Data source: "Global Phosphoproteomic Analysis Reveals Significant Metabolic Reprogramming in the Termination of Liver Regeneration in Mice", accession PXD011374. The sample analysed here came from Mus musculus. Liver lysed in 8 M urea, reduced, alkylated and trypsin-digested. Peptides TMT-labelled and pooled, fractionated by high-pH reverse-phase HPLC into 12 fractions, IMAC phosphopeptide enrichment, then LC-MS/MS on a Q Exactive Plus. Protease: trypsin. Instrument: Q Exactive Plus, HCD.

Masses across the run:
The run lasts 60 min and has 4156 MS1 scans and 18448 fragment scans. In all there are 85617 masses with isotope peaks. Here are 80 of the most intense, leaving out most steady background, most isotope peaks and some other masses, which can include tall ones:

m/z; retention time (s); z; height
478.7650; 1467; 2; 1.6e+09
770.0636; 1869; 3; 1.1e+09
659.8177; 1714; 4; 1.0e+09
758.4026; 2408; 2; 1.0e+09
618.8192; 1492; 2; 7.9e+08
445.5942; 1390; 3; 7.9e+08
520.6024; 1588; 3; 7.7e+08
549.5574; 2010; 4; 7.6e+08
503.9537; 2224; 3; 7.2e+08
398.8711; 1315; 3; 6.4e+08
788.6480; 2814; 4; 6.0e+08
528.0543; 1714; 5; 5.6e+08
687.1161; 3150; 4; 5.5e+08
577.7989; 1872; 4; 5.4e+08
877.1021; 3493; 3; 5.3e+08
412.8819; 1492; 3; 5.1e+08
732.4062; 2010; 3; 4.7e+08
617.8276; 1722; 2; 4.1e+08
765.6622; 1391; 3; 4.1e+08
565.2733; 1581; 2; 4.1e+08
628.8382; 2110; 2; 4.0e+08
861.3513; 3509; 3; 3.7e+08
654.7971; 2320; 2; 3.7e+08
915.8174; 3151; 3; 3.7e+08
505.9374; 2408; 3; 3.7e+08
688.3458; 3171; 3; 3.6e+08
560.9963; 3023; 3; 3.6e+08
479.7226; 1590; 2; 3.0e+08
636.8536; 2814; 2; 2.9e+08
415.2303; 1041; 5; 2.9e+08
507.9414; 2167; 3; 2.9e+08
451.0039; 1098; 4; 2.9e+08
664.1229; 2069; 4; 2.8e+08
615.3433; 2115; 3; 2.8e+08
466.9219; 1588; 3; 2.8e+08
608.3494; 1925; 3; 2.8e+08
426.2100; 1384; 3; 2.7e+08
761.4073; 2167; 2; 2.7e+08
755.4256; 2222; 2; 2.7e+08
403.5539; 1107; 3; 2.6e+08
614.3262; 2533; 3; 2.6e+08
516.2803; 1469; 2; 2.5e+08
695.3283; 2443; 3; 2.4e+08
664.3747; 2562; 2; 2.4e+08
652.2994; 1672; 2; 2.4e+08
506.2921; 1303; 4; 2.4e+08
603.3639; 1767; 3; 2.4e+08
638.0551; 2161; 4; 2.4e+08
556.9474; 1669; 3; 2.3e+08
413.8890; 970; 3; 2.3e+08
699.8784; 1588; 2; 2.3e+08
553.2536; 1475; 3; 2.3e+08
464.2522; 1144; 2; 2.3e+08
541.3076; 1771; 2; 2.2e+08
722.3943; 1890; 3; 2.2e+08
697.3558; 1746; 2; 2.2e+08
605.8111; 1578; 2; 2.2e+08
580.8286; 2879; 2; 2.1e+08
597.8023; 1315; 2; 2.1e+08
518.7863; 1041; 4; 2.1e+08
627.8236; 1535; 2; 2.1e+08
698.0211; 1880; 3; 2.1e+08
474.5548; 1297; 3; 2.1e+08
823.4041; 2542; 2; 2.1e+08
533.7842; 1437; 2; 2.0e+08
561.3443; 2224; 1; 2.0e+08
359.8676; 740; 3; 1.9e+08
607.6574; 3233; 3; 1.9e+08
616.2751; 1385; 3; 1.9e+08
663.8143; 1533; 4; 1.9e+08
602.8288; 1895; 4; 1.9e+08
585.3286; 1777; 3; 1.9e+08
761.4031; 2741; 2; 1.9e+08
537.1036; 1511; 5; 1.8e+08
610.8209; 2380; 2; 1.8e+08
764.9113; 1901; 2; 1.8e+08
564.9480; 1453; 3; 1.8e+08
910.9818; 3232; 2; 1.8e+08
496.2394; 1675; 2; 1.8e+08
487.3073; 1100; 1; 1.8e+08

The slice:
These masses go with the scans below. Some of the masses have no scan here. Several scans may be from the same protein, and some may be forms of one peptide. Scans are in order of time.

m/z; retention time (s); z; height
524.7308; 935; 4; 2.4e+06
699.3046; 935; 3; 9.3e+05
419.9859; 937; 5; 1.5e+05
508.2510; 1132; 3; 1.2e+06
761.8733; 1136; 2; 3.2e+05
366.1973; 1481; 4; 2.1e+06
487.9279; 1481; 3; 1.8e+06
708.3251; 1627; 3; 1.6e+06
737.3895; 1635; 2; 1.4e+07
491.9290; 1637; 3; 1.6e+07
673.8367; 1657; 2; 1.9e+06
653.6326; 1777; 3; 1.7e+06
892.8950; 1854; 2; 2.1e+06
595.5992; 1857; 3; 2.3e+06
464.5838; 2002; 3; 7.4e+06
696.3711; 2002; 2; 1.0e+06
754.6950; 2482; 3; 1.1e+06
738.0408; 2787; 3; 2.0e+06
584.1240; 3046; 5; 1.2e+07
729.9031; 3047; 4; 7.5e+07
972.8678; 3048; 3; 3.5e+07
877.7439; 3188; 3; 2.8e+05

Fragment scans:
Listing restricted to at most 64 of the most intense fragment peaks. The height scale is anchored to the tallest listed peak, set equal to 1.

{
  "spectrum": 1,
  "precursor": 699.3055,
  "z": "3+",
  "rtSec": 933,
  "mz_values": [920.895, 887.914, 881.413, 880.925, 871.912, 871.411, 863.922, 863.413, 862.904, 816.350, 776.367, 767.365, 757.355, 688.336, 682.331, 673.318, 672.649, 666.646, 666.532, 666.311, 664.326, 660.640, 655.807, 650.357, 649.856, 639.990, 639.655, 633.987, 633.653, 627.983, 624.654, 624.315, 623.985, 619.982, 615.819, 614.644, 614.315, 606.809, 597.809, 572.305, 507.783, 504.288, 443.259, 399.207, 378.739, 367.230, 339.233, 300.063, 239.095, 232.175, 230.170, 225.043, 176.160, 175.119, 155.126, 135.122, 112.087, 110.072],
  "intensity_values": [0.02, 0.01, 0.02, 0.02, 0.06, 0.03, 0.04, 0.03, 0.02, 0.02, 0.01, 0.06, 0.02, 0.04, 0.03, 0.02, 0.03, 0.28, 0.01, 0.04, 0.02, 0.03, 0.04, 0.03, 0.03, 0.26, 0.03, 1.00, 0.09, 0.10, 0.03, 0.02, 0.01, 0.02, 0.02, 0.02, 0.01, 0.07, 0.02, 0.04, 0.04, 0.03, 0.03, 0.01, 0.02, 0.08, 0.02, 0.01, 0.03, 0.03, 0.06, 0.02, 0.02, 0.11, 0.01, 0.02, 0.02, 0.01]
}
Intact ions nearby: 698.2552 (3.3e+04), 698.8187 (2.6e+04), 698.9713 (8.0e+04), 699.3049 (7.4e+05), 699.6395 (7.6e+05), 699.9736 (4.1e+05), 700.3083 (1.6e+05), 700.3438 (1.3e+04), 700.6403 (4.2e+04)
Peptide candidates:
* (+229.16)-HHS(+79.97)DS(+79.97)EEEK(+229.16)SHR (prob. 0.99)
Annotation: 175.119 y1 +R | 399.207 y3 +SH | 378.739 y4++ +K(+229.16) | 443.259 y5++ +E | 507.783 y6++ +E | 572.305 y7++ +E | 655.807 y8++ +S(+79.97) | 367.230 b1 +(+229.16)-H | 504.288 b2 +H | 606.809 y8-H3PO4++ | 664.326 y9-H3PO4++ | 816.350 y11-H3PO4++ | 688.336 b4-H3PO4 | 339.233 a1 | 666.646 precursor-H3PO4+++ | 110.072 H immonium | 112.087 R-NH3 immonium | 230.170 tag ion

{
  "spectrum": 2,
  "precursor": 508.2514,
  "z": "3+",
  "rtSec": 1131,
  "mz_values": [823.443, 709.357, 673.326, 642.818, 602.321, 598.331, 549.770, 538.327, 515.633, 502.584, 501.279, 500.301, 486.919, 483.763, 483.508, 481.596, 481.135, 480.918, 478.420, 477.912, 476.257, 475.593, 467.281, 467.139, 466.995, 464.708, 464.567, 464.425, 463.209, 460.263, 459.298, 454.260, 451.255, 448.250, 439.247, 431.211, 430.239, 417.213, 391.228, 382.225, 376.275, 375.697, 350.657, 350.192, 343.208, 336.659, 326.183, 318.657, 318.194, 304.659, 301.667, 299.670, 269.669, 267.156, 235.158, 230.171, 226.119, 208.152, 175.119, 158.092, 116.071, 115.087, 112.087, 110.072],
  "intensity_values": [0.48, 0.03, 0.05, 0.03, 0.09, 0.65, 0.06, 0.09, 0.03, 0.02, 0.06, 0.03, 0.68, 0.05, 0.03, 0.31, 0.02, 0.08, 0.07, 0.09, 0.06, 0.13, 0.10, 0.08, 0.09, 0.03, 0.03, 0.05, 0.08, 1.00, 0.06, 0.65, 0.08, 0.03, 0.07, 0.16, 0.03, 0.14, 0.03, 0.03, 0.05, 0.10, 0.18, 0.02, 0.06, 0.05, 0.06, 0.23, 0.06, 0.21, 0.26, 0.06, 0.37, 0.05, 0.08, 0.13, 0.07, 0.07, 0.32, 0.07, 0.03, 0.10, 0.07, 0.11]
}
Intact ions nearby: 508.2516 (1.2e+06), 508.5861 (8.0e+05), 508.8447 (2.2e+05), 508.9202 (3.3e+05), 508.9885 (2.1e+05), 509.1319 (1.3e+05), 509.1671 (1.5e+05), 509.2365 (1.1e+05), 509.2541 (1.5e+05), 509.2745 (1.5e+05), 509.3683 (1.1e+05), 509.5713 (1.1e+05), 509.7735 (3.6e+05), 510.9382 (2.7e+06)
Peptide candidates:
* (+229.16)-M(+15.99)RS(+79.97)PQPASPAR (prob. 0.99)
Annotation: 175.119 y1 +R | 343.208 y3 +PA | 430.239 y4 +S | 501.279 y5 +A | 598.331 y6 +P | 299.670 y6++ | 823.443 y8 +PQ | 267.156 b2++ +(+229.16)-M(+15.99)R | 350.657 b3++ +S(+79.97) | 463.209 b5++ +PQ | 158.092 y1-NH3 | 326.183 y3-NH3 | 709.357 y7-NH3 | 602.321 b3-H3PO4 | 301.667 b3-H3PO4++ | 350.192 b4-H3PO4++ | 475.593 precursor-H3PO4+++ | 486.919 precursor-CH4SO+++ | 112.087 R-NH3 immonium | 230.171 tag ion

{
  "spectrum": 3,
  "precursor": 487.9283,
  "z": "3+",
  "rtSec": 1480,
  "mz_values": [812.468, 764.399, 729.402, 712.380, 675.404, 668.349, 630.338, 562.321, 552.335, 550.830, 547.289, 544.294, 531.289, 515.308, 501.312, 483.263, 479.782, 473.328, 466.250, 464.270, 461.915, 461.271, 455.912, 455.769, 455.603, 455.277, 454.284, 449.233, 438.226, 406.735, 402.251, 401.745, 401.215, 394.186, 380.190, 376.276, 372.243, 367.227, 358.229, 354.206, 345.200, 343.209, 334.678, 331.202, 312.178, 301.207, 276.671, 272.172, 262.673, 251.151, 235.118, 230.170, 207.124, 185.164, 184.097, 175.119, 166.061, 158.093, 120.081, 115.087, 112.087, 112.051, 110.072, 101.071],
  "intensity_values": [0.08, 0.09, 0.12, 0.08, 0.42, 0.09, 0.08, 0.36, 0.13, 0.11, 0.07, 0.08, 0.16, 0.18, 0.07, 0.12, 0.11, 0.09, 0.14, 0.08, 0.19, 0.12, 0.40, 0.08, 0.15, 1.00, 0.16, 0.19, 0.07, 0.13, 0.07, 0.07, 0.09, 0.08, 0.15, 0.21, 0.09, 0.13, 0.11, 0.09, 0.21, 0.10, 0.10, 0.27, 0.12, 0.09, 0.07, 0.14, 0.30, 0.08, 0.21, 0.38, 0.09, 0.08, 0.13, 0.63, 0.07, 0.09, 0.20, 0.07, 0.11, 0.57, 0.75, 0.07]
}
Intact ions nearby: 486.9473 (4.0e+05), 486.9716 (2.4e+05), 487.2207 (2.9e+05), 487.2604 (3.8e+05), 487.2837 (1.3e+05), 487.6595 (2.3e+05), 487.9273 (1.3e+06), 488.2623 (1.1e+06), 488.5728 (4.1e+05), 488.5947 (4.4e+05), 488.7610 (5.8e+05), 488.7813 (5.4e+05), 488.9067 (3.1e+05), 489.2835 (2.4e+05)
Peptide candidates:
* (+229.16)-AAT(+79.97)PHLLHHR (prob. 0.99)
Annotation: 175.119 y1 +R | 312.178 y2 +H | 449.233 y3 +H | 562.321 y4 +L | 675.404 y5 +L | 812.468 y6 +H | 406.735 y6++ | 301.207 b1 +(+229.16)-A | 372.243 b2 +A | 394.186 b5++ +T(+79.97)PH | 158.093 y1-NH3 | 552.335 b4-H3PO4 | 345.200 b5-H3PO4++ | 401.745 b6-H3PO4++ | 110.072 H immonium | 112.087 R-NH3 immonium | 230.170 tag ion

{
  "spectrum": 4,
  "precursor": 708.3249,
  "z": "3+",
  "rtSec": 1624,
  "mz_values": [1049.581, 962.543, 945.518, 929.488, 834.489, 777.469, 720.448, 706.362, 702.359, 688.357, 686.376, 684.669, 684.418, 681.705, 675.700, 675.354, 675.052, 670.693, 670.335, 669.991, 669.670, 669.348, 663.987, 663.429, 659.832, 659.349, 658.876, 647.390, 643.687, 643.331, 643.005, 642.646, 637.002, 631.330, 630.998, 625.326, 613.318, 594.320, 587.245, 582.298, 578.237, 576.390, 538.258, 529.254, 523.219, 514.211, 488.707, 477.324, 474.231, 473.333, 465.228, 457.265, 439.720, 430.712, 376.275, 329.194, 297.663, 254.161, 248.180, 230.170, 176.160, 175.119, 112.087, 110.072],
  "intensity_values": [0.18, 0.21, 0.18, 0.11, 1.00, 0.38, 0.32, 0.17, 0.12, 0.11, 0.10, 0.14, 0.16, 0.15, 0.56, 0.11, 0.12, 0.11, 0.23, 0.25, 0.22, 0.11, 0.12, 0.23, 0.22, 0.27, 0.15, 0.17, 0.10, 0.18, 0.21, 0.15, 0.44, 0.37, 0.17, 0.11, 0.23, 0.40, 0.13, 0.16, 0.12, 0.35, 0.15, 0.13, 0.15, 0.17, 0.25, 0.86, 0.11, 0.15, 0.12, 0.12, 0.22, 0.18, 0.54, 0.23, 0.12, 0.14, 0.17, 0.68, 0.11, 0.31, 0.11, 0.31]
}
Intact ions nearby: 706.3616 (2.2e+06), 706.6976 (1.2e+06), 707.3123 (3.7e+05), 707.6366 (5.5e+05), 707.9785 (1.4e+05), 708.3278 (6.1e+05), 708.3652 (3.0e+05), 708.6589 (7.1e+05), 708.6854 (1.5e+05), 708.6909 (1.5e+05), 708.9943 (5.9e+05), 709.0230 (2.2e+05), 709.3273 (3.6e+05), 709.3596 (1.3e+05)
Peptide candidates:
* (+229.16)-ASS(+79.97)HS(+79.97)SQSQGGGSVTK(+229.16) (prob. 0.40)
* (+229.16)-ASS(+79.97)HSS(+79.97)QSQGGGSVTK(+229.16) (prob. 0.25)
* (+229.16)-AS(+79.97)SHS(+79.97)SQSQGGGSVTK(+229.16) (prob. 0.20)
* (+229.16)-AS(+79.97)SHSS(+79.97)QSQGGGSVTK(+229.16) (prob. 0.10)
The fragments leave the site open.
Annotation (first sequence): 376.275 y1 +K(+229.16) | 477.324 y2 +T | 576.390 y3 +V | 663.429 y4 +S | 720.448 y5 +G | 777.469 y6 +G | 834.489 y7 +G | 962.543 y8 +Q | 1049.581 y9 +S | 945.518 y8-NH3 | 457.265 b3-H3PO4 | 594.320 b4-H3PO4 | 297.663 b4-H3PO4++ | 488.707 b7-H3PO4++ | 110.072 H immonium | 230.170 tag ion

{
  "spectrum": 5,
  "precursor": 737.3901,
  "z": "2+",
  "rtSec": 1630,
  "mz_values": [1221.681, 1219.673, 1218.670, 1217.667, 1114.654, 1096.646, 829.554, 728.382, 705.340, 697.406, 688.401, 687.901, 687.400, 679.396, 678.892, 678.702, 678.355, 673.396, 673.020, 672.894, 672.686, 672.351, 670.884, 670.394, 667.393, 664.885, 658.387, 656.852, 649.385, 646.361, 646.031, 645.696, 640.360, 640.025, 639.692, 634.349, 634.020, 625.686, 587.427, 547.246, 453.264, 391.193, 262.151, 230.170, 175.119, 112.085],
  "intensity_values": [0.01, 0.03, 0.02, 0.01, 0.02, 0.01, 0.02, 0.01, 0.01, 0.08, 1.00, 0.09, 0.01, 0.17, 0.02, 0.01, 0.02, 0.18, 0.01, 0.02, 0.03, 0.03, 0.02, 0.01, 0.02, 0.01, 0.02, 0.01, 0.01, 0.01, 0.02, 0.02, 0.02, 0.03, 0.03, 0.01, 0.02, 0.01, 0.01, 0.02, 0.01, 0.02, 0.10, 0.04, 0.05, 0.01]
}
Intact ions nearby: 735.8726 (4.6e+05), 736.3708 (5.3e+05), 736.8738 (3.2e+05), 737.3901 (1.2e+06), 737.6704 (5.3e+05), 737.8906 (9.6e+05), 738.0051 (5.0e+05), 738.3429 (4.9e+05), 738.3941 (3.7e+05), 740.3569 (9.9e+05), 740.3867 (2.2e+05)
Peptide candidates:
* (+229.16)-K(+229.16)LES(+79.97)SESR (prob. 0.50)
* (+229.16)-K(+229.16)LESS(+79.97)ESR (prob. 0.50)
The fragments leave the site open.
Annotation (first sequence): 175.119 y1 +R | 262.151 y2 +S | 391.193 y3 +E | 587.427 b1 +(+229.16)-K(+229.16) | 829.554 b3 +LE | 547.246 y5-H3PO4 | 1114.654 b6-H3PO4 | 688.401 precursor-H3PO4++ | 728.382 precursor-H2O++ | 112.085 R-NH3 immonium | 230.170 tag ion

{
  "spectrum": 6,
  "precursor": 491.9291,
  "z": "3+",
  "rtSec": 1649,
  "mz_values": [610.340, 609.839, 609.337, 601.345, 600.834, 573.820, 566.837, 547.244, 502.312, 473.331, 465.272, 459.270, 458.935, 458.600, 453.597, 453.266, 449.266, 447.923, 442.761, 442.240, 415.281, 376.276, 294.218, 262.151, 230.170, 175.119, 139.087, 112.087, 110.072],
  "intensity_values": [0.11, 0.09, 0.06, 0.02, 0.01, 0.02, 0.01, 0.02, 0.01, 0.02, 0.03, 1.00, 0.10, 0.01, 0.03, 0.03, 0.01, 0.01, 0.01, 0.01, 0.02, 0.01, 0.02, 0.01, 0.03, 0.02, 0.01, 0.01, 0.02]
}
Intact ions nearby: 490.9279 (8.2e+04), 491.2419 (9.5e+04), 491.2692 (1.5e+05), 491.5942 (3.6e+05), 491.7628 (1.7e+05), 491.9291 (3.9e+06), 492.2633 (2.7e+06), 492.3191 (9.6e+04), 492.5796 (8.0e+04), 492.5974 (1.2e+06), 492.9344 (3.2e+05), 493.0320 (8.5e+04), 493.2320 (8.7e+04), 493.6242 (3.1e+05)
Peptide candidates:
* (+229.16)-K(+229.16)LESS(+79.97)ESR (prob. 0.35)
* (+229.16)-K(+229.16)LES(+79.97)SESR (prob. 0.30)
* (+229.16)-K(+229.16)LESSES(+79.97)R (prob. 0.30)
The fragments leave the site open.
Annotation (first sequence): 175.119 y1 +R | 262.151 y2 +S | 294.218 b1++ +(+229.16)-K(+229.16) | 415.281 b3++ +LE | 547.244 y5-H3PO4 | 601.345 b7-H3PO4++ | 459.270 precursor-H3PO4+++ | 112.087 R-NH3 immonium | 230.170 tag ion

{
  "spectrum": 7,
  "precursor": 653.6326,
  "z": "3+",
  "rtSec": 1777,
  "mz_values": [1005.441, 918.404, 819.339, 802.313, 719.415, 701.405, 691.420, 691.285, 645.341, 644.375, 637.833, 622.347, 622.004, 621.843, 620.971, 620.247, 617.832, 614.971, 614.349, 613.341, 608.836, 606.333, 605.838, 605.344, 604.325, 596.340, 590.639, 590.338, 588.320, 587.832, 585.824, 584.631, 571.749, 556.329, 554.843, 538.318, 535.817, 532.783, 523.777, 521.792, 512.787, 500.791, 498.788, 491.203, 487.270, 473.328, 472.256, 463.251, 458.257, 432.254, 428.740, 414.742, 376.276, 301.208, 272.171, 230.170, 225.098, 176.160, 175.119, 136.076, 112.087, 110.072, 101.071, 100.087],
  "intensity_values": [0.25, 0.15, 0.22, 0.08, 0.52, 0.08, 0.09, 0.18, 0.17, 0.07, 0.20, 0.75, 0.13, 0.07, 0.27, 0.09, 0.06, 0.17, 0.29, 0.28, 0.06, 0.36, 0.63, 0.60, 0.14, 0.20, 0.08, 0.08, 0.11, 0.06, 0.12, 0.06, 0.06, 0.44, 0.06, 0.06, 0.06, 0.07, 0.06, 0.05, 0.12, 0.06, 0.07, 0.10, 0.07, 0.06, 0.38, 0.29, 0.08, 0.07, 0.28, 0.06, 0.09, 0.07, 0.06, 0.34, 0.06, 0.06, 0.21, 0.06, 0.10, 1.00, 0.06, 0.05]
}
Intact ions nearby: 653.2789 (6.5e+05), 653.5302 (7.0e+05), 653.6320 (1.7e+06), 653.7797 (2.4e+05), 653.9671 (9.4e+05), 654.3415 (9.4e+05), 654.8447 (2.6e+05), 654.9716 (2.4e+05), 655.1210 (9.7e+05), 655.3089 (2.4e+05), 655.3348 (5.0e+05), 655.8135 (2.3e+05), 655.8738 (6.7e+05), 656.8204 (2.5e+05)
Peptide candidates:
* (+229.16)-TSTSLHSVQAESC(+57.02)S(+79.97)R (prob. 0.55)
* (+229.16)-TSTSLHSVQAES(+79.97)C(+57.02)SR (prob. 0.45)
The fragments leave the site open.
Annotation (first sequence): 175.119 y1 +R | 606.333 b4 | 719.415 b5 +L | 428.740 b6++ +H | 472.256 b7++ +S | 521.792 b8++ +V | 585.824 b9++ +Q | 491.203 y4-H3PO4 | 620.247 y5-H3PO4 | 691.285 y6-H3PO4 | 819.339 y7-H3PO4 | 918.404 y8-H3PO4 | 1005.441 y9-H3PO4 | 571.749 y10-H3PO4++ | 588.320 b4-H2O | 701.405 b5-H2O | 463.251 b7-H2O++ | 512.787 b8-H2O++ | 691.420 a5 | 620.971 precursor-H3PO4+++ | 225.098 HS internal | 101.071 Q immonium | 110.072 H immonium | 112.087 R-NH3 immonium | 230.170 tag ion

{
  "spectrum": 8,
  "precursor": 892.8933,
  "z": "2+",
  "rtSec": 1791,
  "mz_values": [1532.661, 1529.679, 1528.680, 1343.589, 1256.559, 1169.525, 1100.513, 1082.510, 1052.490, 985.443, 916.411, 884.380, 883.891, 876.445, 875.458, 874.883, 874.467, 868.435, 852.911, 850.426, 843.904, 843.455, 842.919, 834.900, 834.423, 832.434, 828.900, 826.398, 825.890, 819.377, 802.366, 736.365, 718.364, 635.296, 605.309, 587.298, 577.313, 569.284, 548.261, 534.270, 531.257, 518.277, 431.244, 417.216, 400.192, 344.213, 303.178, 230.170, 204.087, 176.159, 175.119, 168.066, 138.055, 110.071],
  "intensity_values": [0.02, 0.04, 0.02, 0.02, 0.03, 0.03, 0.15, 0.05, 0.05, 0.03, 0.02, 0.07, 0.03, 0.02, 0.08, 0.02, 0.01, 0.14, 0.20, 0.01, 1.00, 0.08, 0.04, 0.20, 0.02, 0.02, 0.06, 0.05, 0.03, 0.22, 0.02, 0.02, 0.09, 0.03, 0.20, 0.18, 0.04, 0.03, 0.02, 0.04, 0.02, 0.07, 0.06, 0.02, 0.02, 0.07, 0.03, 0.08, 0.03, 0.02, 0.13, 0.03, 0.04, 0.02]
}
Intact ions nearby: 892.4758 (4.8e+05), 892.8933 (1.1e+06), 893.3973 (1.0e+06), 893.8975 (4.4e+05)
Peptide candidates:
* (+229.16)-NSSSPPS(+79.97)PSSMNQR (prob. 0.90)
* (+229.16)-NSSS(+79.97)PPSPSSMNQR (prob. 0.10)
The fragments leave the site open.
Annotation (first sequence): 175.119 y1 +R | 303.178 y2 +Q | 417.216 y3 +N | 548.261 y4 +M | 635.296 y5 +S | 819.377 y7 +PS | 344.213 b1 +(+229.16)-N | 431.244 b2 +S | 518.277 b3 +S | 605.309 b4 +S | 400.192 y3-NH3 | 985.443 y9-H3PO4 | 1082.510 y10-H3PO4 | 1256.559 y12-H3PO4 | 1343.589 y13-H3PO4 | 587.298 b4-H2O | 868.435 b7-H3PO4 | 577.313 a4 | 843.904 precursor-H3PO4++ | 883.891 precursor-H2O++ | 884.380 precursor-NH3++ | 230.170 tag ion

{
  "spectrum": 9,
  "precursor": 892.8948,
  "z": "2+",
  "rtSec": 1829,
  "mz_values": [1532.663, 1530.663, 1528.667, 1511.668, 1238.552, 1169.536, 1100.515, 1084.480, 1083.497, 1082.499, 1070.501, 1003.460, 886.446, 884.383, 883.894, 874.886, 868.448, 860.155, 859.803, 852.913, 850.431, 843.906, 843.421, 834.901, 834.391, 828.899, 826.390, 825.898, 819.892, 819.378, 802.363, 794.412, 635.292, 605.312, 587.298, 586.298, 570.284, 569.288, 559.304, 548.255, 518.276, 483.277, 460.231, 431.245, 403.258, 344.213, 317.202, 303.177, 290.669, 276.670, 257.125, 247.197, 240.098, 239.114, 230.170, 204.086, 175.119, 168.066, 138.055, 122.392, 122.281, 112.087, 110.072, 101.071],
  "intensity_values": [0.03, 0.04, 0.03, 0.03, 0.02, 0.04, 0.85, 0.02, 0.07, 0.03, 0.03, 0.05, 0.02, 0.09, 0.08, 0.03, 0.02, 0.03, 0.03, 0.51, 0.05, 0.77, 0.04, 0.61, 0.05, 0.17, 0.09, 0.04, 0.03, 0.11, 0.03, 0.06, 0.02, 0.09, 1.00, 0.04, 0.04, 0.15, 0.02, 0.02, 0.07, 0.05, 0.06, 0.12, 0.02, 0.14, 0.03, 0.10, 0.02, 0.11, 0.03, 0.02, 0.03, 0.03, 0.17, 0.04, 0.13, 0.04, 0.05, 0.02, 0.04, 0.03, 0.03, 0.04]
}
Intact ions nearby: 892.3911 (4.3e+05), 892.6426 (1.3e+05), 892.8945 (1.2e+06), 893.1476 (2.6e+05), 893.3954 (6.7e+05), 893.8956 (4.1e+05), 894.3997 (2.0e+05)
Same precursor as scan 8. A modification may sit on another residue here, which would move the fragments between the two sites. The peaks in common include scan 8's b1, b2, b3, y1, y2, y4, y5 and y7.
Peptide candidates:
* (+229.16)-NSSS(+79.97)PPSPSSMNQR (prob. 0.99)
Annotation: 175.119 y1 +R | 303.177 y2 +Q | 548.255 y4 +MN | 635.292 y5 +S | 819.378 y7 +PS | 1003.460 y9 +PS | 1100.515 y10 +P | 344.213 b1 +(+229.16)-N | 431.245 b2 +S | 518.276 b3 +S | 1082.499 y10-H2O | 1083.497 y10-NH3 | 1169.536 y11-H3PO4 | 587.298 b4-H3PO4 | 843.906 precursor-H3PO4++ | 883.894 precursor-H2O++ | 884.383 precursor-NH3++ | 101.071 Q immonium | 112.087 R-NH3 immonium | 230.170 tag ion

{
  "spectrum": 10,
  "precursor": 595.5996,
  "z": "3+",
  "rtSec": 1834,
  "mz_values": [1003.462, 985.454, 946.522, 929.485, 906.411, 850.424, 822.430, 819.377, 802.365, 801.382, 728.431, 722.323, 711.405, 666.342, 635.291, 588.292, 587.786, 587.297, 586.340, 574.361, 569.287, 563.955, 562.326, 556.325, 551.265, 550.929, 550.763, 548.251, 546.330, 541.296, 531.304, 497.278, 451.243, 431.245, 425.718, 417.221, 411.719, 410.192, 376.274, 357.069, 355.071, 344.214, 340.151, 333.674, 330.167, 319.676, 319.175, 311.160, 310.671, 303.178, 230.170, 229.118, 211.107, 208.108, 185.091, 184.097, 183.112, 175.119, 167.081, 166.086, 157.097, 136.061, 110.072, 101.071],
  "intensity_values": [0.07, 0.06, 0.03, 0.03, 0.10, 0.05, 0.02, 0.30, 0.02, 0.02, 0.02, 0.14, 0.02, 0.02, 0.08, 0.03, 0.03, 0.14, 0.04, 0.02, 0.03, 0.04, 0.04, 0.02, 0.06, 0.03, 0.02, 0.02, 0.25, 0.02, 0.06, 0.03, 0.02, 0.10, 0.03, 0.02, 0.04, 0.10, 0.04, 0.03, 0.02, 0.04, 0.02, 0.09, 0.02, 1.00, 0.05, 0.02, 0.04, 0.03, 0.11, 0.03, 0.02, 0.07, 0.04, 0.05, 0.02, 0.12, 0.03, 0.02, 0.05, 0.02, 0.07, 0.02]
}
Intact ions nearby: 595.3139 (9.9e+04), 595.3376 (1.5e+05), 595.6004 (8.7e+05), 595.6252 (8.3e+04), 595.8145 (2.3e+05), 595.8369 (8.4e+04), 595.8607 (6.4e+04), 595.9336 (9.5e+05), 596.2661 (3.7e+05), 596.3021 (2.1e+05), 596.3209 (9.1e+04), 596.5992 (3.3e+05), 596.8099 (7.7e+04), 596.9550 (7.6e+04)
Same neutral mass as scan 9, at another charge and at about the same time. Shared peaks include scan 9's b1, b2, y1, y2, y5, y7 and y9.
Peptide candidates:
* (+229.16)-NSSS(+79.97)PPSPSSMNQR (prob. 0.75)
* (+229.16)-NSS(+79.97)SPPSPSSMNQR (prob. 0.20)
The fragments leave the site open.
Annotation (first sequence): 175.119 y1 +R | 303.178 y2 +Q | 417.221 y3 +N | 635.291 y5 +SM | 722.323 y6 +S | 819.377 y7 +P | 410.192 y7++ | 906.411 y8 +S | 1003.462 y9 +P | 550.763 y10++ +P | 344.214 b1 +(+229.16)-N | 431.245 b2 +S | 985.454 y9-H2O | 587.297 b4-H3PO4 | 101.071 Q immonium | 230.170 tag ion

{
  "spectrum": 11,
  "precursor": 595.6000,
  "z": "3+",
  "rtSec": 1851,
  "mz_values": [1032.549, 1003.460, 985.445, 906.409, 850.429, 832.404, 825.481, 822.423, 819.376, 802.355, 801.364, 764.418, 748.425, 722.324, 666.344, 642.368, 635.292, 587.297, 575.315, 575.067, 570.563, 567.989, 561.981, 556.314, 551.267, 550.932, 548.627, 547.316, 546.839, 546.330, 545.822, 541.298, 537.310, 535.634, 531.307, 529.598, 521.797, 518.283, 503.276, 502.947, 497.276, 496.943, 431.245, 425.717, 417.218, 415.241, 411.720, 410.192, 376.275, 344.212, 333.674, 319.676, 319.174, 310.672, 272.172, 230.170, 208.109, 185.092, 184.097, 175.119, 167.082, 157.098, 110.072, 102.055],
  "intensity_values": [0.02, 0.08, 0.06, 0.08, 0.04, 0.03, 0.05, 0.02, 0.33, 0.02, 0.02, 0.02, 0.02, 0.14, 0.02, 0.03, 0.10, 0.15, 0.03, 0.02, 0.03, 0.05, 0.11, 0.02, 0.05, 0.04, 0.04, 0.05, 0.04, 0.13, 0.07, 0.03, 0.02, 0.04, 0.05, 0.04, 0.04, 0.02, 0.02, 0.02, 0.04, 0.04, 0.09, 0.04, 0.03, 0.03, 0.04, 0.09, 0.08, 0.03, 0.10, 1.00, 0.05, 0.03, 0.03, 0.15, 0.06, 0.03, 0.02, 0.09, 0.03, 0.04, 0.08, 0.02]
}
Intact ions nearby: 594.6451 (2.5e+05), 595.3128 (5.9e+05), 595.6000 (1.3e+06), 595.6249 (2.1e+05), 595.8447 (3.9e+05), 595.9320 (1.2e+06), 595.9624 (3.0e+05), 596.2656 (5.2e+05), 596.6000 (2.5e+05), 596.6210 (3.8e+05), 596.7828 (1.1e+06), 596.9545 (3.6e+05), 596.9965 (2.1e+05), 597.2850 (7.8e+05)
Same neutral mass as scan 9, in a different charge state and at about the same time. The peaks in common include that scan's b1, b2, y1, y5, y7 and y9.
Peptide candidates:
* (+229.16)-NSSS(+79.97)PPSPSSMNQR (prob. 0.95)
* (+229.16)-NSS(+79.97)SPPSPSSMNQR (prob. 0.05)
The fragments leave the site open.
Annotation (first sequence): 175.119 y1 +R | 417.218 y3 +NQ | 635.292 y5 +SM | 722.324 y6 +S | 819.376 y7 +P | 410.192 y7++ | 906.409 y8 +S | 1003.460 y9 +P | 344.212 b1 +(+229.16)-N | 431.245 b2 +S | 801.364 y7-H2O | 802.355 y7-NH3 | 985.445 y9-H2O | 587.297 b4-H3PO4 | 230.170 tag ion

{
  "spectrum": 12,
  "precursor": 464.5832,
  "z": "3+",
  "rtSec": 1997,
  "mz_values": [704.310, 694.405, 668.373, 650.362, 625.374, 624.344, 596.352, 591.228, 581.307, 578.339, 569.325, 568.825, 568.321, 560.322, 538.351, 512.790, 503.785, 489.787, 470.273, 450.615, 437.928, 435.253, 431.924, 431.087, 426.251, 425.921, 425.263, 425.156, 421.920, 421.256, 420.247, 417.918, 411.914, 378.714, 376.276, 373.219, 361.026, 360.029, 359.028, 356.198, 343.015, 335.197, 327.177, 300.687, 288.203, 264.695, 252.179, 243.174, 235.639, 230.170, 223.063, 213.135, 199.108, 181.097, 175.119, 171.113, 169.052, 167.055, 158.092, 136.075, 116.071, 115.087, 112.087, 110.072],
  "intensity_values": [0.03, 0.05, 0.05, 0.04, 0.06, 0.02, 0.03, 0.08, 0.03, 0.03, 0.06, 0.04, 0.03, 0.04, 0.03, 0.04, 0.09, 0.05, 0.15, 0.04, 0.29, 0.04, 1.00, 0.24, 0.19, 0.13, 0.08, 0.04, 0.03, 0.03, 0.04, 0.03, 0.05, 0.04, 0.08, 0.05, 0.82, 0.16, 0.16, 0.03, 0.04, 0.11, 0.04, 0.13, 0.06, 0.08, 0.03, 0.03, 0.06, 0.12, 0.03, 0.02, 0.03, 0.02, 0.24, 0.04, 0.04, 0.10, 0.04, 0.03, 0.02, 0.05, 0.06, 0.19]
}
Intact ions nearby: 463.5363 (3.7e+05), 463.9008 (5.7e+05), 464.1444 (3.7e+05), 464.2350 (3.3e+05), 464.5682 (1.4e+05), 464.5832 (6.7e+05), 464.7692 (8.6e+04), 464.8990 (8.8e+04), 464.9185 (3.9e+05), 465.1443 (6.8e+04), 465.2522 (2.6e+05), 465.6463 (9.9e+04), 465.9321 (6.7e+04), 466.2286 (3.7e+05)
Peptide candidates:
* (+229.16)-VRDS(+79.97)SLHLR (prob. 0.98)
Annotation: 175.119 y1 +R | 288.203 y2 +L | 425.263 y3 +H | 213.135 y3++ | 538.351 y4 +L | 625.374 y5 +S | 243.174 b2++ +(+229.16)-VR | 300.687 b3++ +D | 158.092 y1-NH3 | 694.405 y6-H3PO4 | 335.197 b4-H3PO4++ | 378.714 b5-H3PO4++ | 435.253 b6-H3PO4++ | 503.785 b7-H3PO4++ | 560.322 b8-H3PO4++ | 431.924 precursor-H3PO4+++ | 110.072 H immonium | 112.087 R-NH3 immonium | 230.170 tag ion

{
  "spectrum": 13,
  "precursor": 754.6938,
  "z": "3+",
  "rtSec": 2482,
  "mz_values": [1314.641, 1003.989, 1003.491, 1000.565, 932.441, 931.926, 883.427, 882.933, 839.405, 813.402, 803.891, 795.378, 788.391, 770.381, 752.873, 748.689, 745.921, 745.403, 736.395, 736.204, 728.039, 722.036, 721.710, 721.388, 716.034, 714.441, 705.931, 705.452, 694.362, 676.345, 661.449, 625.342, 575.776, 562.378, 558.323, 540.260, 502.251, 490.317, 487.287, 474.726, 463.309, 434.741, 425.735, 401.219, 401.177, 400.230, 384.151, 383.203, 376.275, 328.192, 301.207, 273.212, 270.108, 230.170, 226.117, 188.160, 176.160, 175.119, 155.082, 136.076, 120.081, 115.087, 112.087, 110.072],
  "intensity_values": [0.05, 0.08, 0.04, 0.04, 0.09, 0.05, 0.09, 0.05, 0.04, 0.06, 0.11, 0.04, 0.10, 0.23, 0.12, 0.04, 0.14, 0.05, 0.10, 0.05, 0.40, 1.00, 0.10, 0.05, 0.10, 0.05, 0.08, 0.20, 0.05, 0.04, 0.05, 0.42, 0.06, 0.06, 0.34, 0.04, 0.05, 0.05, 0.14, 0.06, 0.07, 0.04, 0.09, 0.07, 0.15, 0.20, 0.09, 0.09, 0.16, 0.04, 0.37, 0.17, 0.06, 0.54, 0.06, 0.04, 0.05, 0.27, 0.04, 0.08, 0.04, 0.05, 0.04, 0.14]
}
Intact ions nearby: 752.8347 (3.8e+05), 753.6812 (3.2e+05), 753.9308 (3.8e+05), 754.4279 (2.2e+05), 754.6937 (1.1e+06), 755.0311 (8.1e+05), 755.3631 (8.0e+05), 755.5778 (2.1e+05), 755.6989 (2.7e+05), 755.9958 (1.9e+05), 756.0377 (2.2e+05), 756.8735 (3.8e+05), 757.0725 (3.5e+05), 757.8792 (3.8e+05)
Peptide candidates:
* (+229.16)-AWAPPASSMADRS(+79.97)PQPQR (prob. 0.90)
Annotation: 175.119 y1 +R | 400.230 y3 +PQ | 625.342 y5 +PQ | 474.726 y7++ +RS(+79.97) | 301.207 b1 +(+229.16)-A | 487.287 b2 +W | 558.323 b3 +A | 1314.641 b11 | 931.926 b15++ | 383.203 y3-NH3 | 694.362 y6-H3PO4 | 425.735 y7-H3PO4++ | 803.891 y15-H3PO4++ | 839.405 y16-H3PO4++ | 932.441 y17-H3PO4++ | 770.381 b13-H3PO4++ | 882.933 b15-H3PO4++ | 273.212 a1 | 722.036 precursor-H3PO4+++ | 748.689 precursor-H2O+++ | 226.117 PQ internal | 112.087 R-NH3 immonium | 230.170 tag ion | 883.427 b15-H3PO4++ iso1

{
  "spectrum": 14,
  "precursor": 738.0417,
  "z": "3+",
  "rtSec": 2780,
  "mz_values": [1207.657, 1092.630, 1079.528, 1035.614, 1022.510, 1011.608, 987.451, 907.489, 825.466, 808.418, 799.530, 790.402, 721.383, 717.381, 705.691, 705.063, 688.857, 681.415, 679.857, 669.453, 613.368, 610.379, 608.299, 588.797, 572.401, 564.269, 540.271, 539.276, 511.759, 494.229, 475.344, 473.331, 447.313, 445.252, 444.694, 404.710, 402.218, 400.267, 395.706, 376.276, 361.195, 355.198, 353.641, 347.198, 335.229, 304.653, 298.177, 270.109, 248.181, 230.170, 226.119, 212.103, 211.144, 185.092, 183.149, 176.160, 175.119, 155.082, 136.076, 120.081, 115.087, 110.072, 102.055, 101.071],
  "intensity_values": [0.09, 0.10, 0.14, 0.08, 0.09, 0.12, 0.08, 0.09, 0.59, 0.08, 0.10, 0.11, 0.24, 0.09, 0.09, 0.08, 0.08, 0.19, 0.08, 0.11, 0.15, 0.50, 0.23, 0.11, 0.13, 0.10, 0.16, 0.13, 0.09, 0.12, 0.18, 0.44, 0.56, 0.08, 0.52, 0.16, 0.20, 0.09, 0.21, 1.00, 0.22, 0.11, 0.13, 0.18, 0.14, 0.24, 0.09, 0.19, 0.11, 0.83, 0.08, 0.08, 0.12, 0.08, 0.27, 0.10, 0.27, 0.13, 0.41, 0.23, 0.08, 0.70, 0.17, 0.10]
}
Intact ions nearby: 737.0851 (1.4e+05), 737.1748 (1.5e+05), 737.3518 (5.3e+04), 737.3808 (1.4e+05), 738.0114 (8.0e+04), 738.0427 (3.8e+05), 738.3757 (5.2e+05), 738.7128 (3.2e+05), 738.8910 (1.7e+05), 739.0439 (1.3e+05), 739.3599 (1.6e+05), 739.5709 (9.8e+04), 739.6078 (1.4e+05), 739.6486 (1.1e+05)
Peptide candidates:
* (+229.16)-GDHS(+79.97)ISVN(+0.98)GPLSGAYAK(+229.16) (prob. 0.90)
Annotation: 376.276 y1 +K(+229.16) | 447.313 y2 +A | 610.379 y3 +Y | 681.415 y4 +A | 825.466 y6 +SG | 1035.614 y8 +PL | 1092.630 y9 +G | 1207.657 y10 +N(+0.98) | 402.218 b2 +(+229.16)-GD | 539.276 b3 +H | 353.641 b4++ +S(+79.97) | 608.299 b4-H3PO4 | 304.653 b4-H3PO4++ | 721.383 b5-H3PO4 | 361.195 b5-H3PO4++ | 808.418 b6-H3PO4 | 404.710 b6-H3PO4++ | 444.694 b6-H2O++ | 907.489 b7-H3PO4 | 987.451 b7-H2O | 494.229 b7-H2O++ | 1022.510 b8-H3PO4 | 511.759 b8-H3PO4++ | 1079.528 b9-H3PO4 | 540.271 b9-H3PO4++ | 588.797 b10-H3PO4++ | 688.857 b12-H3PO4++ | 155.082 GP internal | 183.149 PL-CO internal | 211.144 PL internal | 270.109 N(+0.98)GP internal | 298.177 PLS internal | 355.198 GPLS internal | 110.072 H immonium | 136.076 Y immonium | 230.170 tag ion

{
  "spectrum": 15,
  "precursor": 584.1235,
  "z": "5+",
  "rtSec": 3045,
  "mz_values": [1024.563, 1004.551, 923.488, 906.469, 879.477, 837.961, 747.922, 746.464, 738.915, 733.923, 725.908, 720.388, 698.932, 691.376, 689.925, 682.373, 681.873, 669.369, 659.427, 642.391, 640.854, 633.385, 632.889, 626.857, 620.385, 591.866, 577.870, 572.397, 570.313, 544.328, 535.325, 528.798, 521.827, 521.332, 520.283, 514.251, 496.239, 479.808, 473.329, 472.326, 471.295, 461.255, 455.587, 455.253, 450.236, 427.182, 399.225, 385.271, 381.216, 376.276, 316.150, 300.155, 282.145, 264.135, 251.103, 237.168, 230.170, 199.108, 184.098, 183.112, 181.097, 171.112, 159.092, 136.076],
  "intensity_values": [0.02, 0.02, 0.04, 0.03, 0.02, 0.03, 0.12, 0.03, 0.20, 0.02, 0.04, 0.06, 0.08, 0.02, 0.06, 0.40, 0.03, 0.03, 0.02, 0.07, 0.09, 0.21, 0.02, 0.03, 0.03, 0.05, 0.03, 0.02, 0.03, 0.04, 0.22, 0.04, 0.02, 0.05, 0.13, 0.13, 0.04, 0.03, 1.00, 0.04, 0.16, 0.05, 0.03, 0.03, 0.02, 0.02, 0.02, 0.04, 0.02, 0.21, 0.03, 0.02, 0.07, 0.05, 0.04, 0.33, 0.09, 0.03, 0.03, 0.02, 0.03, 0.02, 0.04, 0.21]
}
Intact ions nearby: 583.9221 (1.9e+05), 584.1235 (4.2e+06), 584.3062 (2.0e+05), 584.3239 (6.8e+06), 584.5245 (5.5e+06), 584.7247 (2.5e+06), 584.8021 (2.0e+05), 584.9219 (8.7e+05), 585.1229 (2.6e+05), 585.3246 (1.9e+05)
Peptide candidates:
* (+229.16)-K(+229.16)LS(+79.97)GDQITLPTTVDYSSVPK(+229.16) (prob. 0.99)
Annotation: 376.276 y1 +K(+229.16) | 473.329 y2 +P | 237.168 y2++ | 572.397 y3 +V | 659.427 y4 +S | 746.464 y5 +S | 520.283 b5++ | 640.854 b7++ +QI | 691.376 b8++ +T | 747.922 b9++ +L | 1004.551 b14++ | 385.271 b3-H3PO4++ | 471.295 b5-H3PO4++ | 535.325 b6-H3PO4++ | 591.866 b7-H3PO4++ | 682.373 b8-H2O++ | 698.932 b9-H3PO4++ | 738.915 b9-H2O++ | 837.961 b11-H2O++ | 171.112 PT-CO internal | 181.097 PT-H2O internal | 199.108 PT internal | 251.103 YS internal | 282.145 PTT-H2O internal | 300.155 PTT internal | 316.150 TVD internal | 399.225 PTTV internal | 514.251 PTTVD internal | 136.076 Y immonium | 230.170 tag ion

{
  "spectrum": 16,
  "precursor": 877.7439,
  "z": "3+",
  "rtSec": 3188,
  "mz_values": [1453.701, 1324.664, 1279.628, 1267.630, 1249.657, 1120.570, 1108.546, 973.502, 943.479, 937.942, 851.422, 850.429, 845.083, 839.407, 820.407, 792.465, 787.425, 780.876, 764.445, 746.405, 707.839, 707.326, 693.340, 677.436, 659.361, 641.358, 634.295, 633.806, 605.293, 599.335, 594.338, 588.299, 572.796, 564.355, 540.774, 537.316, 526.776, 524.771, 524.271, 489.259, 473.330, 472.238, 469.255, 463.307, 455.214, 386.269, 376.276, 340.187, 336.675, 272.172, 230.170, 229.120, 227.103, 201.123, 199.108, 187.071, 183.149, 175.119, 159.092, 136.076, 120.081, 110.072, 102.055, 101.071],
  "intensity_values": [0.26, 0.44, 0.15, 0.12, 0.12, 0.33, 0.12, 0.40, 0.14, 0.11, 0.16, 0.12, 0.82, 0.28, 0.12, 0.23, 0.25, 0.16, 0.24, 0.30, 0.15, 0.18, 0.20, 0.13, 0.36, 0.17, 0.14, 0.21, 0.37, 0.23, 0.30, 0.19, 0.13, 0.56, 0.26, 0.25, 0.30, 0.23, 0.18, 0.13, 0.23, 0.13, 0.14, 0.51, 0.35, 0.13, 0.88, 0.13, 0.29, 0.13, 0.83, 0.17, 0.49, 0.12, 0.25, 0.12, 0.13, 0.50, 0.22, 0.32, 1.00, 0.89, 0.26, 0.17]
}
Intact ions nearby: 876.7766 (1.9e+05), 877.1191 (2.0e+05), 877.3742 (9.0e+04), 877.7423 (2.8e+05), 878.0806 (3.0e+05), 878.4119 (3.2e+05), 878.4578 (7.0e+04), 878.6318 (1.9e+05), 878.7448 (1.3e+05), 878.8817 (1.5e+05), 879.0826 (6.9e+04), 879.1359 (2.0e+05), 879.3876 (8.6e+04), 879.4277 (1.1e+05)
Peptide candidates:
* (+229.16)-RAS(+79.97)DSNTHEGFFWQGLWQR (prob. 0.85)
* (+229.16)-RASDSNT(+79.97)HEGFFWQGLWQR (prob. 0.10)
The fragments leave the site open.
Annotation (first sequence): 175.119 y1 +R | 489.259 y3 +WQ | 659.361 y5 +GL | 787.425 y6 +Q | 973.502 y7 +W | 1120.570 y8 +F | 1267.630 y9 +F | 1324.664 y10 +G | 1453.701 y11 +E | 386.269 b1 +(+229.16)-R | 472.238 y3-NH3 | 641.358 b4-H3PO4 | 943.479 b7-H3PO4 | 540.774 b8-H3PO4++ | 605.293 b9-H3PO4++ | 633.806 b10-H3PO4++ | 707.326 b11-H3PO4++ | 780.876 b12-H3PO4++ | 937.942 b14-H3PO4++ | 845.083 precursor-H3PO4+++ | 187.071 EG internal | 101.071 Q immonium | 102.055 E immonium | 110.072 H immonium | 120.081 F immonium | 159.092 W immonium | 230.170 tag ion

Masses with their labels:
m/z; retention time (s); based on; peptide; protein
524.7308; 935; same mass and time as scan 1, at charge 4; (+229.16)-HHS(+79.97)DS(+79.97)EEEK(+229.16)SHR; Zc3h4
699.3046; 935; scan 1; (+229.16)-HHS(+79.97)DS(+79.97)EEEK(+229.16)SHR; Zc3h4
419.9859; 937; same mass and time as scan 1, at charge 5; (+229.16)-HHS(+79.97)DS(+79.97)EEEK(+229.16)SHR; Zc3h4
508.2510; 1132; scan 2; (+229.16)-M(+15.99)RS(+79.97)PQPASPAR; Synpo
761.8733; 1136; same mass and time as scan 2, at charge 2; (+229.16)-M(+15.99)RS(+79.97)PQPASPAR; Synpo
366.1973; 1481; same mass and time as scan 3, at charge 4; (+229.16)-AAT(+79.97)PHLLHHR; Zc3h4
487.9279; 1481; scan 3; (+229.16)-AAT(+79.97)PHLLHHR; Zc3h4
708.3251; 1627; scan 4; (+229.16)-ASS(+79.97)HS(+79.97)SQSQGGGSVTK(+229.16) (site uncertain); Lmna
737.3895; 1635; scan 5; (+229.16)-K(+229.16)LES(+79.97)SESR (site uncertain); Lmna
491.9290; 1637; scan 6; (+229.16)-K(+229.16)LESS(+79.97)ESR (site uncertain); Lmna
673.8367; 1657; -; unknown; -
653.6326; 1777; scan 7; (+229.16)-TSTSLHSVQAESC(+57.02)S(+79.97)R (site uncertain); Trpm7
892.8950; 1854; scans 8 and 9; (+229.16)-NSSS(+79.97)PPSPSSMNQR; Irf2bp2
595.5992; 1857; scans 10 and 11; (+229.16)-NSSS(+79.97)PPSPSSMNQR (site uncertain); Irf2bp2
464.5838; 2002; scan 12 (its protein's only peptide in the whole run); (+229.16)-VRDS(+79.97)SLHLR; Itpr2 (rests on one peptide)
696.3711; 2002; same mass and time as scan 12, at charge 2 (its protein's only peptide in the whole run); (+229.16)-VRDS(+79.97)SLHLR; Itpr2 (rests on one peptide)
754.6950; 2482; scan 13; (+229.16)-AWAPPASSMADRS(+79.97)PQPQR; Synpo
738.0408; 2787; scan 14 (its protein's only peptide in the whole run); (+229.16)-GDHS(+79.97)ISVN(+0.98)GPLSGAYAK(+229.16); Itpr2 (rests on one peptide)
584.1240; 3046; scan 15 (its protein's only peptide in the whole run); (+229.16)-K(+229.16)LS(+79.97)GDQITLPTTVDYSSVPK(+229.16); Ebag9 (rests on one peptide)
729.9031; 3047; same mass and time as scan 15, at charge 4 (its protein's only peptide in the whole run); (+229.16)-K(+229.16)LS(+79.97)GDQITLPTTVDYSSVPK(+229.16); Ebag9 (rests on one peptide)
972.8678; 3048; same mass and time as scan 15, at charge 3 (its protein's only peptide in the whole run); (+229.16)-K(+229.16)LS(+79.97)GDQITLPTTVDYSSVPK(+229.16); Ebag9 (rests on one peptide)
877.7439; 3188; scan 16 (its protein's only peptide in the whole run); (+229.16)-RAS(+79.97)DSNTHEGFFWQGLWQR (site uncertain); Fbxo6 (rests on one peptide)

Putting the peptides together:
- Scans 1 and 3: 2 peptides of Zinc finger CCCH domain-containing protein 4 (Zc3h4, Q6ZPZ3). These scans cover residues 38-47 and 90-101 of its 1304 residues.
- Scans 2 and 13: 2 peptides of Synaptopodin (Synpo, E9Q3E2). These scans cover residues 500-517 and 1000-1010 of its 1100 residues.
- Scans 4, 5 and 6: 2 peptides of Prelamin-A/C (Lmna, P48678). These scans cover residues 402-417 and 420-427 of its 665 residues.
- Scans 12 and 14: 2 peptides of Inositol 1,4,5-trisphosphate-gated calcium channel ITPR2 (Itpr2, Q9Z329). These scans cover residues 1706-1722 and 1852-1860 of its 2701 residues.